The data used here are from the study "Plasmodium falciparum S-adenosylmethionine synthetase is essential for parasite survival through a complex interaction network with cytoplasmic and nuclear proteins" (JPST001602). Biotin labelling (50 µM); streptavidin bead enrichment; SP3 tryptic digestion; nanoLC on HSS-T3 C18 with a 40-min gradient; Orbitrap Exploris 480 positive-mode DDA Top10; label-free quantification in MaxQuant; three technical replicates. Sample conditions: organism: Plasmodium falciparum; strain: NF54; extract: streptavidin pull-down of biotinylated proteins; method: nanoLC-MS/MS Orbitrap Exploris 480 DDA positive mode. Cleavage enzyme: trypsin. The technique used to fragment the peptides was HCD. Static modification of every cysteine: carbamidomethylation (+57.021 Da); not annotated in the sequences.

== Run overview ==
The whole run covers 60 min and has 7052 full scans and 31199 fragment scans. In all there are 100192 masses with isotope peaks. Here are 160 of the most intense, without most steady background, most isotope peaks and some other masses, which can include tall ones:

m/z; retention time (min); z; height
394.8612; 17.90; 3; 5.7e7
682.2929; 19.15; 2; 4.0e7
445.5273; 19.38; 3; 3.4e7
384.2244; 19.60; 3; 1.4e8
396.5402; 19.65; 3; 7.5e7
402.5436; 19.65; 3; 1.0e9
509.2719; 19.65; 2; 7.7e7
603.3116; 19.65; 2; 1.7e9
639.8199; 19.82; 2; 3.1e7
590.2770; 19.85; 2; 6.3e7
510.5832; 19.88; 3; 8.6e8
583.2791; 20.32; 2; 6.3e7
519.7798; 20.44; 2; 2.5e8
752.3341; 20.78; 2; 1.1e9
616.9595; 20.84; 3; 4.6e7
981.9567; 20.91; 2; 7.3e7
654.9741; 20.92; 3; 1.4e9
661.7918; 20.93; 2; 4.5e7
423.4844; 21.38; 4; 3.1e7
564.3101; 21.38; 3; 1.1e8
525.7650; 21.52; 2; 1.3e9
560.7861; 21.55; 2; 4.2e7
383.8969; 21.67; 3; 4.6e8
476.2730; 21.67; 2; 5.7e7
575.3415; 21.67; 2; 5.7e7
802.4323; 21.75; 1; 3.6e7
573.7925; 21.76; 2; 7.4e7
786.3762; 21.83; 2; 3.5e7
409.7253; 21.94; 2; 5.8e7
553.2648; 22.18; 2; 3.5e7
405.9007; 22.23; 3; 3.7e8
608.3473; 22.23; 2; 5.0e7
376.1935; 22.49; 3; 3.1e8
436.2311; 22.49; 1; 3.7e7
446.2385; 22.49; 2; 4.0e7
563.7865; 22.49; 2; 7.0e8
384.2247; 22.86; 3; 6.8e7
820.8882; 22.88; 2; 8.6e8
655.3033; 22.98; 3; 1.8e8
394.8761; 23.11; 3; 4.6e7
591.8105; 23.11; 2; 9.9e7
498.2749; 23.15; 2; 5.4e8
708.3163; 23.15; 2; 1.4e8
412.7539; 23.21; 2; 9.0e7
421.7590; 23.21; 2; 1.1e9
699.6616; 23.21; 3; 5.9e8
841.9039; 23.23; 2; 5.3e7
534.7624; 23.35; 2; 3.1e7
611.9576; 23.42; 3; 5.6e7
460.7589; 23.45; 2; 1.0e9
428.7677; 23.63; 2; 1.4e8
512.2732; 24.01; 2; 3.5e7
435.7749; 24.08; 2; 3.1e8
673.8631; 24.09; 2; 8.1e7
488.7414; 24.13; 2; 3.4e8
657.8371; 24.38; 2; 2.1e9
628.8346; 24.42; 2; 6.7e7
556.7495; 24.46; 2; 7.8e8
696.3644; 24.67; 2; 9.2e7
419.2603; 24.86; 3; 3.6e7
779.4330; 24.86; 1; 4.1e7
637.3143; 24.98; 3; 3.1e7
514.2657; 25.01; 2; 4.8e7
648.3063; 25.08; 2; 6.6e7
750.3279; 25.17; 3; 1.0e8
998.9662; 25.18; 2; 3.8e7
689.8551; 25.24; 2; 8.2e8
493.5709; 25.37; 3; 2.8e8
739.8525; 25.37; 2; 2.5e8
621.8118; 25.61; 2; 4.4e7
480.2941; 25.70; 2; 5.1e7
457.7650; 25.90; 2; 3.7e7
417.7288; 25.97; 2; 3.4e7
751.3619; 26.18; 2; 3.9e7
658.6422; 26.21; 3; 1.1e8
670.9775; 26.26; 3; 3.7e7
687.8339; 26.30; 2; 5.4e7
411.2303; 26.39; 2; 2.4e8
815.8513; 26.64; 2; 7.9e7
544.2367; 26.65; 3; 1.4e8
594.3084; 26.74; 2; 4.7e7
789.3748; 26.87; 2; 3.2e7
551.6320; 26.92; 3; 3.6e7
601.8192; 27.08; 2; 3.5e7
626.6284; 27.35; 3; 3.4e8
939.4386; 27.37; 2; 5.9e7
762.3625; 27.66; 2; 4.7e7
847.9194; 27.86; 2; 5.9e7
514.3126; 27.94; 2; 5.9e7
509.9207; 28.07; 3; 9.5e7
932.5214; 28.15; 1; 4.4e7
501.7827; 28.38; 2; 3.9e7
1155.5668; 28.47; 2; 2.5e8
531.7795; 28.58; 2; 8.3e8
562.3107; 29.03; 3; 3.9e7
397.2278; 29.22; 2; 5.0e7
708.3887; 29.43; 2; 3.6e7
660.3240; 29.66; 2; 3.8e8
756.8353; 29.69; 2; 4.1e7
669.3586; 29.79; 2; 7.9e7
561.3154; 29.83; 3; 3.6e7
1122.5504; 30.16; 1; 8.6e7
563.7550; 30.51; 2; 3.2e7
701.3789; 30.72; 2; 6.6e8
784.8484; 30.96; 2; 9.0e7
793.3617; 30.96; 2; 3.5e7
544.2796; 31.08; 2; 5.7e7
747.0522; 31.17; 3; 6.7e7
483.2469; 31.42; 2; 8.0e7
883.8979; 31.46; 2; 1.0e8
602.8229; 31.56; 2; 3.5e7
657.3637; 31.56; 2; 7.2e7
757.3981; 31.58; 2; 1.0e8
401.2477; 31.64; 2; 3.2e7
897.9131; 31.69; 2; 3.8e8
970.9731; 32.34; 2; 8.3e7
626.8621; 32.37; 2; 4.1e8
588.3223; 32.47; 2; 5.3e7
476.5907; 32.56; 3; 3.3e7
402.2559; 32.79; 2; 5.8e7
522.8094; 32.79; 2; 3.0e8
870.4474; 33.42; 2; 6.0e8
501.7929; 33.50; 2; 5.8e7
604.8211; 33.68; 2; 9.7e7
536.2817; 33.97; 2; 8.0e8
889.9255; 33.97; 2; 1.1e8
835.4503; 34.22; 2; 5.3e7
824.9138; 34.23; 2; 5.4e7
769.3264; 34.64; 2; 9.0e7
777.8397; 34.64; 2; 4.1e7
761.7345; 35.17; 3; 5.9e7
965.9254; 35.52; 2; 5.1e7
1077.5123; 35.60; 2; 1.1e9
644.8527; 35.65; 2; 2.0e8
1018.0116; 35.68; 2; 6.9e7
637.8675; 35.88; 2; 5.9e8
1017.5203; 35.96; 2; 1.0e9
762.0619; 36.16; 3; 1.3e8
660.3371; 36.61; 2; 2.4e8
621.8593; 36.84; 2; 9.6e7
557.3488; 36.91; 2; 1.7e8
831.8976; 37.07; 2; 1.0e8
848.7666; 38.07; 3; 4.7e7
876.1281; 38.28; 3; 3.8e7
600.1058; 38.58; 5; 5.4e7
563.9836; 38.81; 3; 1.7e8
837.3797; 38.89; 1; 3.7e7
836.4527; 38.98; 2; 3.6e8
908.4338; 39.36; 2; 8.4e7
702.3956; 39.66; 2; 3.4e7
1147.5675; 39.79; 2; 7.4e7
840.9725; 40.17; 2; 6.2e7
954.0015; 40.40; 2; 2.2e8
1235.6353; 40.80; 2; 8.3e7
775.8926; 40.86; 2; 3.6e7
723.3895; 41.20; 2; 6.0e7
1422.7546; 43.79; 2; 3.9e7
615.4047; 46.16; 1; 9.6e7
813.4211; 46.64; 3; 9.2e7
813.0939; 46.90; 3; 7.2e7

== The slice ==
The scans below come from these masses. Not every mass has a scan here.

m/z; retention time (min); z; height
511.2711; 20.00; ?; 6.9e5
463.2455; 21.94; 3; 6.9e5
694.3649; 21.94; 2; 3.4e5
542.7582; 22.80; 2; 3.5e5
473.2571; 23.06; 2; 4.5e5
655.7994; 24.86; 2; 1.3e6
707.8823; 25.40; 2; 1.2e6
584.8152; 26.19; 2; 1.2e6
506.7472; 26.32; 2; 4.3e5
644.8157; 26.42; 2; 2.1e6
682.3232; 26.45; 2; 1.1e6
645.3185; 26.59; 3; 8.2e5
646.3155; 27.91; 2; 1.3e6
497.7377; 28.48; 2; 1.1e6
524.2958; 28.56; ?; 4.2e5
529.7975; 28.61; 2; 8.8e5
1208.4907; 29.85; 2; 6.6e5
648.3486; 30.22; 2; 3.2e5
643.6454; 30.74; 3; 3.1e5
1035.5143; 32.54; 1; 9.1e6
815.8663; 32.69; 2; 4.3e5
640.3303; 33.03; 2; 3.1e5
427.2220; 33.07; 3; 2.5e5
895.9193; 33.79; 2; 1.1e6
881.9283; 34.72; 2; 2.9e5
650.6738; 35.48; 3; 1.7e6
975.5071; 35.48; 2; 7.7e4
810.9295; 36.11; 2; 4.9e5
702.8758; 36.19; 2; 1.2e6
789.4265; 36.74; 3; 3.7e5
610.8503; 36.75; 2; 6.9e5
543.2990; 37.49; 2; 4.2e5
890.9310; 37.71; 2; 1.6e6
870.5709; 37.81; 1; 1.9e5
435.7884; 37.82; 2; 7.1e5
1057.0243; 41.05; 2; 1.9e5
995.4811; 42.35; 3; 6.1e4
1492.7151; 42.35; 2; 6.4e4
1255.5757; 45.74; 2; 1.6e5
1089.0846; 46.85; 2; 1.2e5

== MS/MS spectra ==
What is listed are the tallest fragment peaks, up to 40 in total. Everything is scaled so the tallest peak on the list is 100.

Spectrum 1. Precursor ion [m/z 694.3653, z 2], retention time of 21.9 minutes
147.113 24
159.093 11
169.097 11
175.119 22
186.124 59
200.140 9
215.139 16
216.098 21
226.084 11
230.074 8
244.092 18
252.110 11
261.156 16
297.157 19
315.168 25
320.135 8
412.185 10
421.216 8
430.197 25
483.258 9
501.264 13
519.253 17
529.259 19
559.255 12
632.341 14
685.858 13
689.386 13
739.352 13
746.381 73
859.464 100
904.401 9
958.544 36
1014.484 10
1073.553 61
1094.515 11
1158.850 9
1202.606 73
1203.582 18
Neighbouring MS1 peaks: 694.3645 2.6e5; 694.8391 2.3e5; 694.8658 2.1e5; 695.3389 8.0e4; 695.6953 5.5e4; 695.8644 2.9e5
Top hit: GKEDVINLTNER (99%)
Peak annotations: 175.119 y(1)+; 519.253 y(4)+; 632.341 y(5)+; 746.381 y(6)+; 859.464 y(7)+; 958.544 y(8)+; 1073.553 y(9)+; 1202.606 y(10)+; 186.124 b(2)+; 315.168 b(3)+; 430.197 b(4)+; 529.259 b(5)+; 169.097 b(2)-NH3+; 297.157 b(3)-H2O+; 412.185 b(4)-H2O+; 739.352 b(7)-NH3+; 501.264 a(5)+; 685.858 precursor-NH3++; 215.139 LT internal; 216.098 TN internal; 226.084 NE-H2O internal; 244.092 NE internal

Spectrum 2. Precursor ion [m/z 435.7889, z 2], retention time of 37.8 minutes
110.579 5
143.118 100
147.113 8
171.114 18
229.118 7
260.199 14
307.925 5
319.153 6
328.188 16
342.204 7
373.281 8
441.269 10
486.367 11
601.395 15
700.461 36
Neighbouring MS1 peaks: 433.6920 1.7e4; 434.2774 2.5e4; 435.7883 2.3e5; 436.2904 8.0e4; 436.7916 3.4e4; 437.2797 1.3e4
Top hit: GIVDILLK (99%)
Peak annotations: 147.113 y(1)+; 260.199 y(2)+; 373.281 y(3)+; 486.367 y(4)+; 601.395 y(5)+; 700.461 y(6)+; 171.114 b(2)+; 143.118 a(2)+; 229.118 DI internal; 328.188 IVD internal; 342.204 DIL internal; 441.269 IVDI internal

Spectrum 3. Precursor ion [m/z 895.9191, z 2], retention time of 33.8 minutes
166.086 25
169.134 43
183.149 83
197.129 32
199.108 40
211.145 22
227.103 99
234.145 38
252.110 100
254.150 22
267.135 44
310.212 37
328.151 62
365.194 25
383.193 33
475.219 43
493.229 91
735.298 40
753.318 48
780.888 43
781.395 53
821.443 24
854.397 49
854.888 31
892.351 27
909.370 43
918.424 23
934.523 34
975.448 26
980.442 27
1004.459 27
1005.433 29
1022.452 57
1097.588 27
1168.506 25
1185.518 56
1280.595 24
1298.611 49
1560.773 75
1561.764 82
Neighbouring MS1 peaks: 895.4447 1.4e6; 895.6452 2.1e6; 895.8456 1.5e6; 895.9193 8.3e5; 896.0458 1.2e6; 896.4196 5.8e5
Top hit: QEHQEEQIYLPETF (90%)
Peak annotations: 166.086 y(1)+; 267.135 y(2)+; 493.229 y(4)+; 909.370 b(7)+; 1022.452 b(8)+; 1185.518 b(9)+; 1298.611 b(10)+; 475.219 y(4)-H2O+; 892.351 b(7)-NH3+; 1005.433 b(8)-NH3+; 1280.595 b(10)-H2O+; 328.151 PET internal

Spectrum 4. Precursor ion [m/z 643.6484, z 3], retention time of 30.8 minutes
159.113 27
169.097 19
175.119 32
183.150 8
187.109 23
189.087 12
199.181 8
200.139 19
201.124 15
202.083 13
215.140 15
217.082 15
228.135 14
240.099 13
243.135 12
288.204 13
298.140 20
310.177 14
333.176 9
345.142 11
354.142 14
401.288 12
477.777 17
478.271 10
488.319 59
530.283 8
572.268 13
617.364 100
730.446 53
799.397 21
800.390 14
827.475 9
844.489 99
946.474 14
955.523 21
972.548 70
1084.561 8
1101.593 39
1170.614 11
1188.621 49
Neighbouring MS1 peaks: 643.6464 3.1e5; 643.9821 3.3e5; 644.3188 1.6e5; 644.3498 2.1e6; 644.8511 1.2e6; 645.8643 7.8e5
Top hit: SNLKDEDNTINLFDYK (90%)
Peak annotations: 310.177 y(2)+; 572.268 y(4)+; 799.397 y(6)+; 202.083 b(2)+; 298.140 b(3)-NH3+
Another precursor seems to contribute: VSEQNLESLIR, charge 2, m/z 644.35; its peaks: 175.119 y(1)+; 187.109 b(2)+; 288.204 y(2)+; 401.288 y(3)+; 488.319 y(4)+; 617.364 y(5)+; 730.446 y(6)+; 844.489 y(7)+; 972.548 y(8)+; 1101.593 y(9)+; 1188.621 y(10)+

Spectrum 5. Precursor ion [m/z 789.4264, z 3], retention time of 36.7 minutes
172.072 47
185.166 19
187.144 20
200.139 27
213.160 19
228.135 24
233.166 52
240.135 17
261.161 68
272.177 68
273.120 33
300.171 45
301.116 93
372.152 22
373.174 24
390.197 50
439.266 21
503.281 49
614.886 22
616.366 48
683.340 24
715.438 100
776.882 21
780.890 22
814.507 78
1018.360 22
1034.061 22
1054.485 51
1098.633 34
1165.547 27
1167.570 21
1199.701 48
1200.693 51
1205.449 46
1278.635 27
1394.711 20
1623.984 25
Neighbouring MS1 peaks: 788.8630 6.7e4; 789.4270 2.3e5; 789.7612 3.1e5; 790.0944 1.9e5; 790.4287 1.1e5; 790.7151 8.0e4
Top hit: NGEADEKPNVITGNLVVILNEK (99%)
Peak annotations: 390.197 y(3)+; 503.281 y(4)+; 616.366 y(5)+; 715.438 y(6)+; 814.507 y(7)+; 1199.701 y(11)+; 172.072 b(2)+; 301.116 b(3)+; 372.152 b(4)+; 1054.485 b(10)+; 1167.570 b(11)+; 776.882 b(15)++; 373.174 y(3)-NH3+; 300.171 y(5)-NH3++; 273.120 a(3)+; 185.166 VI-CO internal; 200.139 NL-CO internal; 213.160 VI internal; 228.135 NL internal; 439.266 KPNV internal

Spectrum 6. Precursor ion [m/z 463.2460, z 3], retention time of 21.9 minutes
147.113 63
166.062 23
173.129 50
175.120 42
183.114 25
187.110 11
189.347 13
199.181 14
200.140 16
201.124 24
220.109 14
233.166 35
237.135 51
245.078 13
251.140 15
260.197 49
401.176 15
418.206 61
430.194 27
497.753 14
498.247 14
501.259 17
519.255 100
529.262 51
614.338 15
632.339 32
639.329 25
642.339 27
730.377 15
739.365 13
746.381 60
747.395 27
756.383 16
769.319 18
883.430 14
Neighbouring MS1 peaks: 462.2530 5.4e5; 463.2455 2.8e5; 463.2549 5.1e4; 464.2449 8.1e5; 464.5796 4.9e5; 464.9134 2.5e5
The same neutral mass as scan 1, at another charge and at about the same time. Recurring here: that scan's b(4)+, b(5)+, y(1)+, y(4)+, y(5)+ and y(6)+.
Top hit: GKEDVINLTNER (99%)
Peak annotations: 175.120 y(1)+; 418.206 y(3)+; 519.255 y(4)+; 632.339 y(5)+; 746.381 y(6)+; 430.194 b(4)+; 529.262 b(5)+; 642.339 b(6)+; 756.383 b(7)+; 401.176 y(3)-NH3+; 739.365 b(7)-NH3+; 245.078 ED internal

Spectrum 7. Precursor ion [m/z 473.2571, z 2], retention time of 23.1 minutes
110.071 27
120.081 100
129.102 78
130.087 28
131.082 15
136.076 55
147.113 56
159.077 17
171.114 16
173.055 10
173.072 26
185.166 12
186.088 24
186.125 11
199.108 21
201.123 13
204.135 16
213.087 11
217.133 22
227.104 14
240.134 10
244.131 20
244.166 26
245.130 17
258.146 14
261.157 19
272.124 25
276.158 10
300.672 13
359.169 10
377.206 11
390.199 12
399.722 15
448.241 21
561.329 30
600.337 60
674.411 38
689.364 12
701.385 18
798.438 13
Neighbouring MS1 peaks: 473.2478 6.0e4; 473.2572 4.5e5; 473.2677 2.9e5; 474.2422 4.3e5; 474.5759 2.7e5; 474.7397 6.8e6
Top hit: FPTPIENK (99%)
Peak annotations: 147.113 y(1)+; 261.157 y(2)+; 390.199 y(3)+; 600.337 y(5)+; 300.672 y(5)++; 701.385 y(6)+; 798.438 y(7)+; 399.722 y(7)++; 245.130 b(2)+; 129.102 y(1)-H2O+; 130.087 y(1)-NH3+; 244.131 y(2)-NH3+; 217.133 a(2)+; 171.114 PT-CO internal; 199.108 PT internal; 120.081 immonium F

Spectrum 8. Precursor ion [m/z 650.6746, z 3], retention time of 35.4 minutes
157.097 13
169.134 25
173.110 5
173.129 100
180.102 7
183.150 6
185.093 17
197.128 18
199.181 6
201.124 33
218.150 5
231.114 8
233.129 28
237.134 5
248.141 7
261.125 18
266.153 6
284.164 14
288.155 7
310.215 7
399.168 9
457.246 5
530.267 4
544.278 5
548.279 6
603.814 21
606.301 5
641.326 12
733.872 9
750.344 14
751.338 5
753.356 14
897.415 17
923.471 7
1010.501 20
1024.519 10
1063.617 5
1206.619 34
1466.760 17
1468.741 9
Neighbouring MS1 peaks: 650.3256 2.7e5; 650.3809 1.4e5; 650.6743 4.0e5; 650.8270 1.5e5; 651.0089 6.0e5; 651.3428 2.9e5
Top hit: TVSPVPYPVLFSDTYHK (99%)
Peak annotations: 548.279 y(4)+; 750.344 y(6)+; 897.415 y(7)+; 1010.501 y(8)+; 1206.619 y(10)+; 603.814 y(10)++; 733.872 y(12)++; 201.124 b(2)+; 288.155 b(3)+; 530.267 y(4)-H2O+; 173.129 a(2)+; 157.097 SP-CO internal; 169.134 PV-CO internal; 185.093 SP internal; 197.128 PV internal; 233.129 PY-CO internal; 261.125 PY internal; 310.215 PVL internal; 457.246 PVPY internal

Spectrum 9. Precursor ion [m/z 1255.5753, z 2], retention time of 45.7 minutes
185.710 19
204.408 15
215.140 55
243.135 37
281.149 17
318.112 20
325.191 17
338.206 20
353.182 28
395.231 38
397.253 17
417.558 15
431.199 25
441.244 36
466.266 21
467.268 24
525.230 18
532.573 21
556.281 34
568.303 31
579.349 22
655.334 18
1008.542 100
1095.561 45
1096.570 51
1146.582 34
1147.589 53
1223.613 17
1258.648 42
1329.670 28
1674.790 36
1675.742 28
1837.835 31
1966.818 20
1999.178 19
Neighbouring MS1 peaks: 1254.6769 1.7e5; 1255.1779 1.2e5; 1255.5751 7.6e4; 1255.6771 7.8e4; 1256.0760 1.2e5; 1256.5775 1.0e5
Top hit: EILGMEYDDDAYSPLELDFFK (90%)
Peak annotations: 441.244 y(3)+; 556.281 y(4)+; 1008.542 y(8)+; 1095.561 y(9)+; 1258.648 y(10)+; 1329.670 y(11)+; 1837.835 y(15)+; 243.135 b(2)+; 338.206 b(3)-H2O+; 395.231 b(4)-H2O+; 215.140 a(2)+; 318.112 GME internal; 431.199 LGME internal; 568.303 PLELD internal; 1096.570 y(9)+ 13C

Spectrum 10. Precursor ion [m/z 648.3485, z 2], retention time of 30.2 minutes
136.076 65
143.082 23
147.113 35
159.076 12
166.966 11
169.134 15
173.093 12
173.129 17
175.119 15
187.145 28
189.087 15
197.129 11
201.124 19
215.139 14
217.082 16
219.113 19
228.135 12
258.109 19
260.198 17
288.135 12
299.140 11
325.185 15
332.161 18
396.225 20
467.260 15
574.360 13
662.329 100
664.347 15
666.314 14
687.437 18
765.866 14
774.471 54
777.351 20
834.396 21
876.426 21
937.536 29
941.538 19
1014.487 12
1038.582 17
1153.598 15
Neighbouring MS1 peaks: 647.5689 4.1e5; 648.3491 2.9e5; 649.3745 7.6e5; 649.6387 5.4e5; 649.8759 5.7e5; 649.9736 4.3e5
Top hit: AADTYSINSIIK (99%)
Peak annotations: 147.113 y(1)+; 260.198 y(2)+; 574.360 y(5)+; 687.437 y(6)+; 774.471 y(7)+; 937.536 y(8)+; 1038.582 y(9)+; 1153.598 y(10)+; 143.082 b(2)+; 258.109 b(3)+; 136.076 immonium Y

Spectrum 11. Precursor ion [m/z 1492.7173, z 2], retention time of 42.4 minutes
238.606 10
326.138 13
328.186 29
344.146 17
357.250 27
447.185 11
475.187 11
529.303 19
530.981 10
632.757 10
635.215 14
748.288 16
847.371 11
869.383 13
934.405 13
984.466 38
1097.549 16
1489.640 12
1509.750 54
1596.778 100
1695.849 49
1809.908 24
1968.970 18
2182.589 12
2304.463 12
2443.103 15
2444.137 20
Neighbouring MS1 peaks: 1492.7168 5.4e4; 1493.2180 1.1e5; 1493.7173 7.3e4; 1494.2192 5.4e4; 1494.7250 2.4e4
Top hit: VVEVDPDDFCIVSPDTVIYYEGDPIK (90%)
Peak annotations: 357.250 y(3)+; 529.303 y(5)+; 984.466 y(8)+; 1097.549 y(9)+; 1509.750 y(13)+; 1596.778 y(14)+; 1695.849 y(15)+; 1968.970 y(17)+; 2443.103 y(21)+; 328.186 b(3)+; 869.383 b(8)+; 344.146 EVD internal; 635.215 PDDFC internal

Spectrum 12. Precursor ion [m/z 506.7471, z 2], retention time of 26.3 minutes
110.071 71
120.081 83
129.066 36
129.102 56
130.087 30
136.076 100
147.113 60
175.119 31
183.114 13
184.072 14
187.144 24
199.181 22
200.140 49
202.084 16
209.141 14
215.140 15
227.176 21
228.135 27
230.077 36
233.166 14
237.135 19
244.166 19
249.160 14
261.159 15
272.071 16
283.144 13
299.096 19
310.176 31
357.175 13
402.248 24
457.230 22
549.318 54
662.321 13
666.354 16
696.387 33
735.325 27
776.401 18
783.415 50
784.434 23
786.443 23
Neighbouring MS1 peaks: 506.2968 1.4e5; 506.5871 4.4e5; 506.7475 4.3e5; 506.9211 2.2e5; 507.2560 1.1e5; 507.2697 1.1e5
Top hit: NDSFFINR (99%)
Peak annotations: 175.119 y(1)+; 402.248 y(3)+; 549.318 y(4)+; 696.387 y(5)+; 783.415 y(6)+; 230.077 b(2)+; 299.096 b(3)-H2O+; 202.084 a(2)+; 120.081 immonium F

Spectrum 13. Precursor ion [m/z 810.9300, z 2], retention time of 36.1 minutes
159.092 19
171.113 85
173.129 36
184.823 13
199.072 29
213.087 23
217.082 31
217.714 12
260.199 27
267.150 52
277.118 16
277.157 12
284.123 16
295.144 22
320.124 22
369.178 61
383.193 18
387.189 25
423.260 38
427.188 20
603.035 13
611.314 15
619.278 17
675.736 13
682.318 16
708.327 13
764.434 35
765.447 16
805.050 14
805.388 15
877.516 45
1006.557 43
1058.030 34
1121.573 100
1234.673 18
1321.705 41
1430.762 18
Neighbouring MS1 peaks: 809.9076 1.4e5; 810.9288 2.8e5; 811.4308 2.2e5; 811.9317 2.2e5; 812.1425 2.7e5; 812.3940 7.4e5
Top hit: GLESIDELNNLYLK (99%)
Peak annotations: 260.199 y(2)+; 423.260 y(3)+; 764.434 y(6)+; 877.516 y(7)+; 1006.557 y(8)+; 1121.573 y(9)+; 1234.673 y(10)+; 1321.705 y(11)+; 171.113 b(2)+; 387.189 b(4)+; 369.178 b(4)-H2O+; 199.072 ES-H2O internal; 217.082 ES internal; 277.157 LY internal

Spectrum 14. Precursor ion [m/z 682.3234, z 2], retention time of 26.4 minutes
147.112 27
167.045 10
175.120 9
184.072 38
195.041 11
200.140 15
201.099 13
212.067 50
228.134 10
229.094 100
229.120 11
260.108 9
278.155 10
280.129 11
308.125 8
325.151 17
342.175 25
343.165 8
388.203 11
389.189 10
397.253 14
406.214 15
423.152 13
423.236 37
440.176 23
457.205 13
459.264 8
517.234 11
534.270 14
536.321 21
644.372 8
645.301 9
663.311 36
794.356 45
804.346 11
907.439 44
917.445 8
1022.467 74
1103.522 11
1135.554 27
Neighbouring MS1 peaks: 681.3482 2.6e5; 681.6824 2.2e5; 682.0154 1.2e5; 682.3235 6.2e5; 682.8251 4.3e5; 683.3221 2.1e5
Top hit: NNLDLMEQQMK (99%)
Peak annotations: 147.112 y(1)+; 278.155 y(2)+; 406.214 y(3)+; 534.270 y(4)+; 663.311 y(5)+; 794.356 y(6)+; 907.439 y(7)+; 1022.467 y(8)+; 1135.554 y(9)+; 229.094 b(2)+; 342.175 b(3)+; 457.205 b(4)+; 388.203 y(3)-H2O+; 389.189 y(3)-NH3+; 645.301 y(5)-H2O+; 212.067 b(2)-NH3+; 325.151 b(3)-NH3+; 440.176 b(4)-NH3+; 201.099 a(2)+; 200.140 NL-CO internal; 228.134 NL internal; 229.120 LD internal; 260.108 QM internal; 343.165 NLD internal

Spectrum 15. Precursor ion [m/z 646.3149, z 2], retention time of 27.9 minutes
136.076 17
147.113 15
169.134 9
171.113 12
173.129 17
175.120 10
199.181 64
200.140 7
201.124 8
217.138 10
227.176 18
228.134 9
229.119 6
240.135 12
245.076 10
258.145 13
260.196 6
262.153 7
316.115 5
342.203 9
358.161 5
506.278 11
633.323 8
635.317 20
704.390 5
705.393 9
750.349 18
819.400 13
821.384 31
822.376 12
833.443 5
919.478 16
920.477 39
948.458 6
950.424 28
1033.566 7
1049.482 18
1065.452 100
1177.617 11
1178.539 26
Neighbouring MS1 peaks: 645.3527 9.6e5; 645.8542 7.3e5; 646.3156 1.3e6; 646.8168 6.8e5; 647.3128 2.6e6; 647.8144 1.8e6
Top hit: ILDEADEMLSR (99%)
Peak annotations: 175.120 y(1)+; 262.153 y(2)+; 506.278 y(4)+; 635.317 y(5)+; 750.349 y(6)+; 821.384 y(7)+; 950.424 y(8)+; 1065.452 y(9)+; 1178.539 y(10)+; 227.176 b(2)+; 342.203 b(3)+; 199.181 a(2)+; 173.129 LS-CO internal; 201.124 LS internal; 229.119 LD internal; 245.076 DE internal; 316.115 DEA internal; 358.161 LDE internal

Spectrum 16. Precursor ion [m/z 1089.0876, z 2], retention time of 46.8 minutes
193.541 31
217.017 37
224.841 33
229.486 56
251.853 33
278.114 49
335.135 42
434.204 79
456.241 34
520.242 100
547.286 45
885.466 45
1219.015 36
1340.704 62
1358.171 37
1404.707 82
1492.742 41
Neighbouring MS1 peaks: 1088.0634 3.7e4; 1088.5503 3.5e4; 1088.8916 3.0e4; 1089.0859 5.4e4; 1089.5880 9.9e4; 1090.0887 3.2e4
Top hit: NYGVILLPEGLIEFVPEM(ox)K (90%)
Peak annotations: 520.242 y(4)+; 1404.707 y(12)+; 278.114 b(2)+; 335.135 b(3)+; 434.204 b(4)+; 547.286 b(5)+; 1340.704 y(12)-CH4SO+

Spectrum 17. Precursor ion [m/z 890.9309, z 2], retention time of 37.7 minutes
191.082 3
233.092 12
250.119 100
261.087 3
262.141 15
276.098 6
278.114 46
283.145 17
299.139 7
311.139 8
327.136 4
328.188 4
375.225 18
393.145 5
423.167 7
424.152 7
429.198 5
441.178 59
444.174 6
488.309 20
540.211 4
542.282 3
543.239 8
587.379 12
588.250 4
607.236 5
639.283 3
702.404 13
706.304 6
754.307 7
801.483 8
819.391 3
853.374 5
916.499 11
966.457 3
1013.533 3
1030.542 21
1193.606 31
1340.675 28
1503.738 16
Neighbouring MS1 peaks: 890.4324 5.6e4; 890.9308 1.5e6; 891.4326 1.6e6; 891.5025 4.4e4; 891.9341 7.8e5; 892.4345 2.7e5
Top hit: NYYFYNDVDVILDK (99%)
Peak annotations: 262.141 y(2)+; 375.225 y(3)+; 488.309 y(4)+; 587.379 y(5)+; 702.404 y(6)+; 916.499 y(8)+; 1030.542 y(9)+; 1193.606 y(10)+; 1340.675 y(11)+; 1503.738 y(12)+; 278.114 b(2)+; 441.178 b(3)+; 588.250 b(4)+; 261.087 b(2)-NH3+; 423.167 b(3)-H2O+; 424.152 b(3)-NH3+; 250.119 a(2)+; 283.145 YF-CO internal; 299.139 YY-CO internal; 311.139 YF internal; 327.136 YY internal; 328.188 DVI internal; 393.145 YND internal; 429.198 DVDV internal; 444.174 NDVD internal; 540.211 FYND internal

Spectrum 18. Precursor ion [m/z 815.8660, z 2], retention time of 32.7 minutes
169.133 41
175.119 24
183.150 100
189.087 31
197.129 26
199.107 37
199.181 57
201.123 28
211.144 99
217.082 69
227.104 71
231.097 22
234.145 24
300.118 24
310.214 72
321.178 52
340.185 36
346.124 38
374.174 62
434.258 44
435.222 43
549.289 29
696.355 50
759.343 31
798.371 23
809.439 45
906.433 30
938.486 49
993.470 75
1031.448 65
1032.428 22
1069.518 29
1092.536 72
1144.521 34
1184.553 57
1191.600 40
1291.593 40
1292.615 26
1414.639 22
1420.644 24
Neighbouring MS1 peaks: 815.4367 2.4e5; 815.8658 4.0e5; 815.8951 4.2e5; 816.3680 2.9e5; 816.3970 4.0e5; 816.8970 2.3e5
Top hit: TDTEDMEIFDISSK (99%)
Peak annotations: 234.145 y(2)+; 321.178 y(3)+; 434.258 y(4)+; 549.289 y(5)+; 696.355 y(6)+; 809.439 y(7)+; 938.486 y(8)+; 1069.518 y(9)+; 1184.553 y(10)+; 1414.639 y(12)+; 217.082 b(2)+; 300.118 b(3)-H2O+; 189.087 a(2)+; 346.124 DTE internal; 374.174 MEI internal

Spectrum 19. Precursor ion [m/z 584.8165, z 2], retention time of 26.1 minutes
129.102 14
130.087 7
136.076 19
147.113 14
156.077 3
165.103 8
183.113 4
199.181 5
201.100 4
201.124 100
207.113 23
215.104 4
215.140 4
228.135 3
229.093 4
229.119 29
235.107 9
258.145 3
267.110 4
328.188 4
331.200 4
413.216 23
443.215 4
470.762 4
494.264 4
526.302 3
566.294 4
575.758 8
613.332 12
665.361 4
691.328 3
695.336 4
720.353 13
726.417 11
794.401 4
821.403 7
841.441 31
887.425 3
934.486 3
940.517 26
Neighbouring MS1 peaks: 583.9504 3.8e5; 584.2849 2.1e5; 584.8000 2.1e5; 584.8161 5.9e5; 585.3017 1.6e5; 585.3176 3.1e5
Top hit: DIVDISIHEK (99%)
Peak annotations: 147.113 y(1)+; 413.216 y(3)+; 526.302 y(4)+; 613.332 y(5)+; 726.417 y(6)+; 841.441 y(7)+; 940.517 y(8)+; 470.762 y(8)++; 229.119 b(2)+; 328.188 b(3)+; 443.215 b(4)+; 129.102 y(1)-H2O+; 130.087 y(1)-NH3+; 258.145 y(2)-H2O+; 201.124 a(2)+; 215.104 VD internal; 267.110 HE internal
Another precursor seems to contribute: SFITPEYSPK, charge 2, m/z 584.80; its peaks: 235.107 b(2)+; 331.200 y(3)+; 494.264 y(4)+; 821.403 y(7)+; 934.486 y(8)+

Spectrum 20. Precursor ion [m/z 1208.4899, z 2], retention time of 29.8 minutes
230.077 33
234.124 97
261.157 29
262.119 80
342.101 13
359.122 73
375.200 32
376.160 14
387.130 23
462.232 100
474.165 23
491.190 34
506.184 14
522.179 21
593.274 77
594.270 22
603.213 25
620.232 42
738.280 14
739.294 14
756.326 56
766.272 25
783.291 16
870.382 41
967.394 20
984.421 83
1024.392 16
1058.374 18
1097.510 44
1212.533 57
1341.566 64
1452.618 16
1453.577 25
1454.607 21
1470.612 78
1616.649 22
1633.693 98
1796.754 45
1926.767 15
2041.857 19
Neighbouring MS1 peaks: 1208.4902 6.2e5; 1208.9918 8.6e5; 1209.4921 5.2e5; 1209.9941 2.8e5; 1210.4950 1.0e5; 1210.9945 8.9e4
Top hit: NFNDEYYEEDINNYMSNNK (99%)
Peak annotations: 261.157 y(2)+; 375.200 y(3)+; 462.232 y(4)+; 593.274 y(5)+; 756.326 y(6)+; 870.382 y(7)+; 984.421 y(8)+; 1097.510 y(9)+; 1212.533 y(10)+; 1341.566 y(11)+; 1470.612 y(12)+; 1633.693 y(13)+; 1796.754 y(14)+; 262.119 b(2)+; 376.160 b(3)+; 491.190 b(4)+; 620.232 b(5)+; 783.291 b(6)+; 967.394 y(8)-NH3+; 1452.618 y(12)-H2O+; 1453.577 y(12)-NH3+; 1616.649 y(13)-NH3+; 474.165 b(4)-NH3+; 603.213 b(5)-NH3+; 766.272 b(6)-NH3+; 1058.374 b(8)-NH3+; 234.124 a(2)+; 230.077 ND internal; 359.122 NDE internal

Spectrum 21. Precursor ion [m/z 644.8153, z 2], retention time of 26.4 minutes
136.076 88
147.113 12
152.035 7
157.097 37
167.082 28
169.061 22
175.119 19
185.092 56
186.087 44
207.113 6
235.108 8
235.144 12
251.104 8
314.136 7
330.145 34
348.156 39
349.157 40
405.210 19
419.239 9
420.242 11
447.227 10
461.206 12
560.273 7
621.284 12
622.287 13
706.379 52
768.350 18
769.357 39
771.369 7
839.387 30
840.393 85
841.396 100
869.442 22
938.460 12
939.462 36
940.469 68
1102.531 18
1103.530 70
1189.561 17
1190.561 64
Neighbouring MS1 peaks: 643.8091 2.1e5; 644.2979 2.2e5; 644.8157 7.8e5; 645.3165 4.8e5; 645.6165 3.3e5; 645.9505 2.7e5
Top hit: GQYAYPSEFVK (99%)
Peak annotations: 147.113 y(1)+; 706.379 y(6)+; 869.442 y(7)+; 940.469 y(8)+; 1103.530 y(9)+; 186.087 b(2)+; 349.157 b(3)+; 169.061 b(2)-NH3+; 314.136 PSE internal; 330.145 YPS-H2O internal; 348.156 YPS internal; 461.206 PSEF internal; 560.273 PSEFV internal; 136.076 immonium Y

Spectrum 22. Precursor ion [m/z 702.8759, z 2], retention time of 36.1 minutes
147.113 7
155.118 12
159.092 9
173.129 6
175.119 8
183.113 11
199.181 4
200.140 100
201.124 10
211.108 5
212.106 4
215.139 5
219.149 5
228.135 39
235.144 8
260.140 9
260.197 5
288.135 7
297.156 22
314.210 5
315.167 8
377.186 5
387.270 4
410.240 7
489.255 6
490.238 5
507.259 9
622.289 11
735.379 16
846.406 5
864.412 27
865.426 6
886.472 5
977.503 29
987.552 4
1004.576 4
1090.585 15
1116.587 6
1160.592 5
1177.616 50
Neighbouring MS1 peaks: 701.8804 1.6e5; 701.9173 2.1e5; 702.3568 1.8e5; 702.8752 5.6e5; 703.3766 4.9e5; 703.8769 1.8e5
Top hit: NISLLELDQMTK (99%)
Peak annotations: 147.113 y(1)+; 507.259 y(4)+; 622.289 y(5)+; 735.379 y(6)+; 864.412 y(7)+; 977.503 y(8)+; 489.255 y(8)++; 1090.585 y(9)+; 1177.616 y(10)+; 228.135 b(2)+; 315.167 b(3)+; 490.238 y(4)-NH3+; 846.406 y(7)-H2O+; 1160.592 y(10)-NH3+; 211.108 b(2)-NH3+; 297.156 b(3)-H2O+; 410.240 b(4)-H2O+; 200.140 a(2)+; 173.129 IS-CO internal; 183.113 IS-H2O internal; 201.124 IS internal; 314.210 ISL internal

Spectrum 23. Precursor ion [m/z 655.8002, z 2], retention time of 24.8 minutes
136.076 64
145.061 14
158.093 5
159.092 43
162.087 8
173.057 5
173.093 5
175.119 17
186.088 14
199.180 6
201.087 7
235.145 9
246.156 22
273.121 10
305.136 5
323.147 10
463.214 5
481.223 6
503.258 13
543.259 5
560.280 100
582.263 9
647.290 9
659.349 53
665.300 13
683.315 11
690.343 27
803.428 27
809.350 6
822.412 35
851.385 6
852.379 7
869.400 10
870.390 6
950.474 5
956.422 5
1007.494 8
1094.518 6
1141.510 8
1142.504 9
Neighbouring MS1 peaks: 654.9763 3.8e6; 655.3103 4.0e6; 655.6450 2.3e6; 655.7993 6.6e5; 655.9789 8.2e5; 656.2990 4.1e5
Top hit: DGDGYISADELR (90%)
Peak annotations: 175.119 y(1)+; 690.343 y(6)+; 803.428 y(7)+; 173.057 b(2)+; 158.093 y(1)-NH3+; 503.258 y(9)-H2O++; 145.061 a(2)+; 647.290 precursor-NH3++; 136.076 immonium Y
Another precursor seems to contribute: NAHSATTWSGQYVGGAEAR, charge 3, m/z 654.98; its peaks: 186.088 b(2)+; 246.156 y(2)+; 323.147 b(3)+; 560.280 y(6)+; 582.263 b(6)+; 659.349 y(7)+; 683.315 b(7)+; 822.412 y(8)+; 950.474 y(9)+; 956.422 b(9)+; 1007.494 y(10)+; 1094.518 y(11)+

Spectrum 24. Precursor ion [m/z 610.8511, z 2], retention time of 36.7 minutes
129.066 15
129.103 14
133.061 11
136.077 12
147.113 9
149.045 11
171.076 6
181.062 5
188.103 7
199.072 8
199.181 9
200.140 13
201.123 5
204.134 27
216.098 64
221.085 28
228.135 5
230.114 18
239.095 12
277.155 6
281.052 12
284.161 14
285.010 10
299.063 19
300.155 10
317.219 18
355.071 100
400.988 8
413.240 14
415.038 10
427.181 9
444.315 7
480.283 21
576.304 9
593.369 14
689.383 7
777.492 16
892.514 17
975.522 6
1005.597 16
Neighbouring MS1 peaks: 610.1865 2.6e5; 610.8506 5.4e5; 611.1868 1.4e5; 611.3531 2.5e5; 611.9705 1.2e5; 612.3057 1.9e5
Top hit: TNLDALLYIGK (99%)
Peak annotations: 147.113 y(1)+; 204.134 y(2)+; 317.219 y(3)+; 480.283 y(4)+; 593.369 y(5)+; 777.492 y(7)+; 892.514 y(8)+; 1005.597 y(9)+; 216.098 b(2)+; 129.103 y(1)-H2O+; 199.072 b(2)-NH3+; 427.181 b(4)-NH3+; 188.103 a(2)+; 300.155 LDA internal; 413.240 LDAL internal; 136.077 immonium Y

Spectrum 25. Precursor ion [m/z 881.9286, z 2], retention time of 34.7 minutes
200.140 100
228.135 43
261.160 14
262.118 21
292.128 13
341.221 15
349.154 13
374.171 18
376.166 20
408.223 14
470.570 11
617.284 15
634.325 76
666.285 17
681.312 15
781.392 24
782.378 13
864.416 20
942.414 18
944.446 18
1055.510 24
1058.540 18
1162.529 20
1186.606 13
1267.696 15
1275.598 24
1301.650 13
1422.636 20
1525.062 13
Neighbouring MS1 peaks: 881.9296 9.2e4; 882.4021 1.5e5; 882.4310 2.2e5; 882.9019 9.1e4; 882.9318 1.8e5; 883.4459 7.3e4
Top hit: NIISNNYYFPEFNK (99%)
Peak annotations: 261.160 y(2)+; 408.223 y(3)+; 634.325 y(5)+; 781.392 y(6)+; 944.446 y(7)+; 1422.636 y(11)+; 228.135 b(2)+; 341.221 b(3)+; 617.284 y(5)-NH3+; 200.140 a(2)+; 262.118 FN internal; 374.171 FPE internal

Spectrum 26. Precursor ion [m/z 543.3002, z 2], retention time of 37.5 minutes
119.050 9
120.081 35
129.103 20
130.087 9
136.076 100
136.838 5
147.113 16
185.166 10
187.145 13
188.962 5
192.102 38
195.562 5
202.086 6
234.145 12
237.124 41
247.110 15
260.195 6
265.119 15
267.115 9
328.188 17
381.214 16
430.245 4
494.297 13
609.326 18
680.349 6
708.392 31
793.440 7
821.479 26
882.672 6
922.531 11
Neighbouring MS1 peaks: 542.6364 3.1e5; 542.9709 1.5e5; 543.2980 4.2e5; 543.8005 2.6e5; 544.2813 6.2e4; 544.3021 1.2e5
Top hit: YTIVDLFSK (99%)
Peak annotations: 147.113 y(1)+; 234.145 y(2)+; 381.214 y(3)+; 494.297 y(4)+; 609.326 y(5)+; 708.392 y(6)+; 821.479 y(7)+; 922.531 y(8)+; 265.119 b(2)+; 129.103 y(1)-H2O+; 130.087 y(1)-NH3+; 247.110 b(2)-H2O+; 237.124 a(2)+; 328.188 IVD internal; 120.081 immonium F; 136.076 immonium Y

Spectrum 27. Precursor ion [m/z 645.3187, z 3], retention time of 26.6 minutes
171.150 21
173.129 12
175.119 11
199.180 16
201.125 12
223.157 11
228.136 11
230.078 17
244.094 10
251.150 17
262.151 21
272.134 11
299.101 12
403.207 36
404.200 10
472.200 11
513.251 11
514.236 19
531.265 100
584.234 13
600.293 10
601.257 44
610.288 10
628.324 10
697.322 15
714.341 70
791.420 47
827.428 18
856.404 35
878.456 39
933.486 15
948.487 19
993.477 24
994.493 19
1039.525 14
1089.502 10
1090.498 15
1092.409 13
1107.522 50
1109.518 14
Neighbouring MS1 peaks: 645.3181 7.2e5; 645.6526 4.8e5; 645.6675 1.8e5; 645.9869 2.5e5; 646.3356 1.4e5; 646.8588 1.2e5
Top hit: NKDDQLINDSFIQNNR (99%)
Peak annotations: 175.119 y(1)+; 403.207 y(3)+; 531.265 y(4)+; 791.420 y(6)+; 878.456 y(7)+; 993.477 y(8)+; 1107.522 y(9)+; 601.257 b(5)+; 714.341 b(6)+; 827.428 b(7)+; 272.134 y(2)-NH3+; 513.251 y(4)-H2O+; 514.236 y(4)-NH3+; 1089.502 y(9)-H2O+; 1090.498 y(9)-NH3+; 584.234 b(5)-NH3+; 697.322 b(6)-NH3+; 228.136 IN internal; 230.078 ND internal; 244.094 DQ internal

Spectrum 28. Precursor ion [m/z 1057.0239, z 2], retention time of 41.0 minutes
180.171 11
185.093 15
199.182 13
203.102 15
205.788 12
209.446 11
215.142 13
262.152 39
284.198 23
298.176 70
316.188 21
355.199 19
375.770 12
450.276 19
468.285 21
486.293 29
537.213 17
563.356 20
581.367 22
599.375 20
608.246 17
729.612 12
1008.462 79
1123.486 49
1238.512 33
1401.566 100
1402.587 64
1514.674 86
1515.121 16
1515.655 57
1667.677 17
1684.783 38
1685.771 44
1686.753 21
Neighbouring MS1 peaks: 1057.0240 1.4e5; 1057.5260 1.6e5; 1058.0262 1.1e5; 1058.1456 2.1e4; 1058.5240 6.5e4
Top hit: no reliable match

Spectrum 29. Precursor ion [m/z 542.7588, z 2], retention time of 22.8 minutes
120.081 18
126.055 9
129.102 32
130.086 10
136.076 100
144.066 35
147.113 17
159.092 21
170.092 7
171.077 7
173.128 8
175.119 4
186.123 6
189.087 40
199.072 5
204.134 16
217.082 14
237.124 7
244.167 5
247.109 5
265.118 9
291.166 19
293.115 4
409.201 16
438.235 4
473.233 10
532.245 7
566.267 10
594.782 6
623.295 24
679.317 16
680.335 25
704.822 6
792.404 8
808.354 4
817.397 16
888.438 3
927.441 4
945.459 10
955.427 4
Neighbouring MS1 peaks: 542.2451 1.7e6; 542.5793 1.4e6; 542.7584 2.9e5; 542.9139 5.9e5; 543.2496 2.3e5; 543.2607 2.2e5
Top hit: EYIFNENR (95%)
Peak annotations: 175.119 y(1)+; 532.245 y(4)+; 679.317 y(5)+; 792.404 y(6)+; 293.115 b(2)+; 265.118 a(2)+; 120.081 immonium F; 136.076 immonium Y

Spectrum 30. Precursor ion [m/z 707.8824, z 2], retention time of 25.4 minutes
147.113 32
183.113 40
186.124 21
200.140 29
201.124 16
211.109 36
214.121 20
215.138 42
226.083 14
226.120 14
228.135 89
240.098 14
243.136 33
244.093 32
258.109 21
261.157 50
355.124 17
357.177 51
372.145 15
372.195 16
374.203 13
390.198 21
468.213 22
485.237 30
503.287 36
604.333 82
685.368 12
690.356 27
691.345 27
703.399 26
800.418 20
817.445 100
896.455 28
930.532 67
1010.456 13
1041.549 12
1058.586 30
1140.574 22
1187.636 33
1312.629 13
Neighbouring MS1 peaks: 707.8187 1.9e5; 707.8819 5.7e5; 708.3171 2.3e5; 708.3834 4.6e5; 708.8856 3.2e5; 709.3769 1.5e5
Top hit: LNEQINVTLENK (99%)
Peak annotations: 147.113 y(1)+; 261.157 y(2)+; 390.198 y(3)+; 503.287 y(4)+; 604.333 y(5)+; 703.399 y(6)+; 817.445 y(7)+; 930.532 y(8)+; 1058.586 y(9)+; 1187.636 y(10)+; 228.135 b(2)+; 357.177 b(3)+; 485.237 b(4)+; 800.418 y(7)-NH3+; 1041.549 y(9)-NH3+; 211.109 b(2)-NH3+; 468.213 b(4)-NH3+; 200.140 a(2)+; 183.113 VT-H2O internal; 186.124 NV-CO internal; 201.124 VT internal; 214.121 NV internal; 215.138 TL internal; 226.083 NE-H2O internal; 240.098 EQ-H2O internal; 243.136 LE internal; 244.093 NE internal; 258.109 EQ internal

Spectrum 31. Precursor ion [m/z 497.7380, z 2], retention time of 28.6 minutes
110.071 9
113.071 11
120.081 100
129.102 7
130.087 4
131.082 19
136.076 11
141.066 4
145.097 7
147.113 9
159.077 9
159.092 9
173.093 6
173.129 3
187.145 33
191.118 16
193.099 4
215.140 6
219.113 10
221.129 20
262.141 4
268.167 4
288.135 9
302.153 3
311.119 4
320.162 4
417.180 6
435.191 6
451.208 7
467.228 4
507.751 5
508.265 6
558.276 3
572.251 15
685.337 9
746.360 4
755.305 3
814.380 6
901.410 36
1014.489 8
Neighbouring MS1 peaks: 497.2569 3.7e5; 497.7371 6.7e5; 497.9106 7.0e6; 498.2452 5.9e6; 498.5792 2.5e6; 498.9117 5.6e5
Top hit: TFWSYYK (85%)
Peak annotations: 147.113 y(1)+; 746.360 y(5)+; 129.102 y(1)-H2O+; 130.087 y(1)-NH3+; 221.129 a(2)+; 120.081 immonium F; 136.076 immonium Y; 159.092 immonium W

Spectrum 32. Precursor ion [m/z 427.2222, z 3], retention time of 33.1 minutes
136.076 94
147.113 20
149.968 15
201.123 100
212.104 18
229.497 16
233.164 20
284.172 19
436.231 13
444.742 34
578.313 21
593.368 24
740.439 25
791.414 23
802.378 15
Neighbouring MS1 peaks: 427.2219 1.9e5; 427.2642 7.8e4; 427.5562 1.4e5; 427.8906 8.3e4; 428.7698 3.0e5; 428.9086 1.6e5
Top hit: DLYPNVFFHK (99%)
Peak annotations: 147.113 y(1)+; 284.172 y(2)+; 578.313 y(4)+; 791.414 y(6)+; 444.742 y(7)++; 436.231 y(7)-NH3++; 201.123 a(2)+; 212.104 PN internal; 136.076 immonium Y

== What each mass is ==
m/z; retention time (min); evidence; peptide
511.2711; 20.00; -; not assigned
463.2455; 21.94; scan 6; GKEDVINLTNER
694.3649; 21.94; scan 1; GKEDVINLTNER
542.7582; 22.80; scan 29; EYIFNENR
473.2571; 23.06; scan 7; FPTPIENK
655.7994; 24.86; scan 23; DGDGYISADELR
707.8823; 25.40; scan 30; LNEQINVTLENK
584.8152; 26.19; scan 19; DIVDISIHEK
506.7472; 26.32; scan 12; NDSFFINR
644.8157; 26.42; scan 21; GQYAYPSEFVK
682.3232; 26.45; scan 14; NNLDLMEQQMK
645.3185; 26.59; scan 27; NKDDQLINDSFIQNNR
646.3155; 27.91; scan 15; ILDEADEMLSR
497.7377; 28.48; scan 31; TFWSYYK
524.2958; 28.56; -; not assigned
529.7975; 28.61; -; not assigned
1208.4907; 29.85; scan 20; NFNDEYYEEDINNYMSNNK
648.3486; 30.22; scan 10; AADTYSINSIIK
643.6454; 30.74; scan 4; SNLKDEDNTINLFDYK
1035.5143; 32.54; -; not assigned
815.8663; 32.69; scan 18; TDTEDMEIFDISSK
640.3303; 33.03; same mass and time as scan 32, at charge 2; DLYPNVFFHK
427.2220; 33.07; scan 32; DLYPNVFFHK
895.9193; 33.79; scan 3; QEHQEEQIYLPETF
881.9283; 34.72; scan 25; NIISNNYYFPEFNK
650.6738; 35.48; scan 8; TVSPVPYPVLFSDTYHK
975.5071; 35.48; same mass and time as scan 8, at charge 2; TVSPVPYPVLFSDTYHK
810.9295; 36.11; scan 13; GLESIDELNNLYLK
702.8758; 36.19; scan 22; NISLLELDQMTK
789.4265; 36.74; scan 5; NGEADEKPNVITGNLVVILNEK
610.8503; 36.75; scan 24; TNLDALLYIGK
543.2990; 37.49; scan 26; YTIVDLFSK
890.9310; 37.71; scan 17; NYYFYNDVDVILDK
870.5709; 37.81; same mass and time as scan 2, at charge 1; GIVDILLK
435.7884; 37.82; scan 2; GIVDILLK
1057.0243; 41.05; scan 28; not assigned
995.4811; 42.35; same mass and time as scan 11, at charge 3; VVEVDPDDFCIVSPDTVIYYEGDPIK
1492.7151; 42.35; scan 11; VVEVDPDDFCIVSPDTVIYYEGDPIK
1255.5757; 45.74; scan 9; EILGMEYDDDAYSPLELDFFK
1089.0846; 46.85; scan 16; NYGVILLPEGLIEFVPEM(ox)K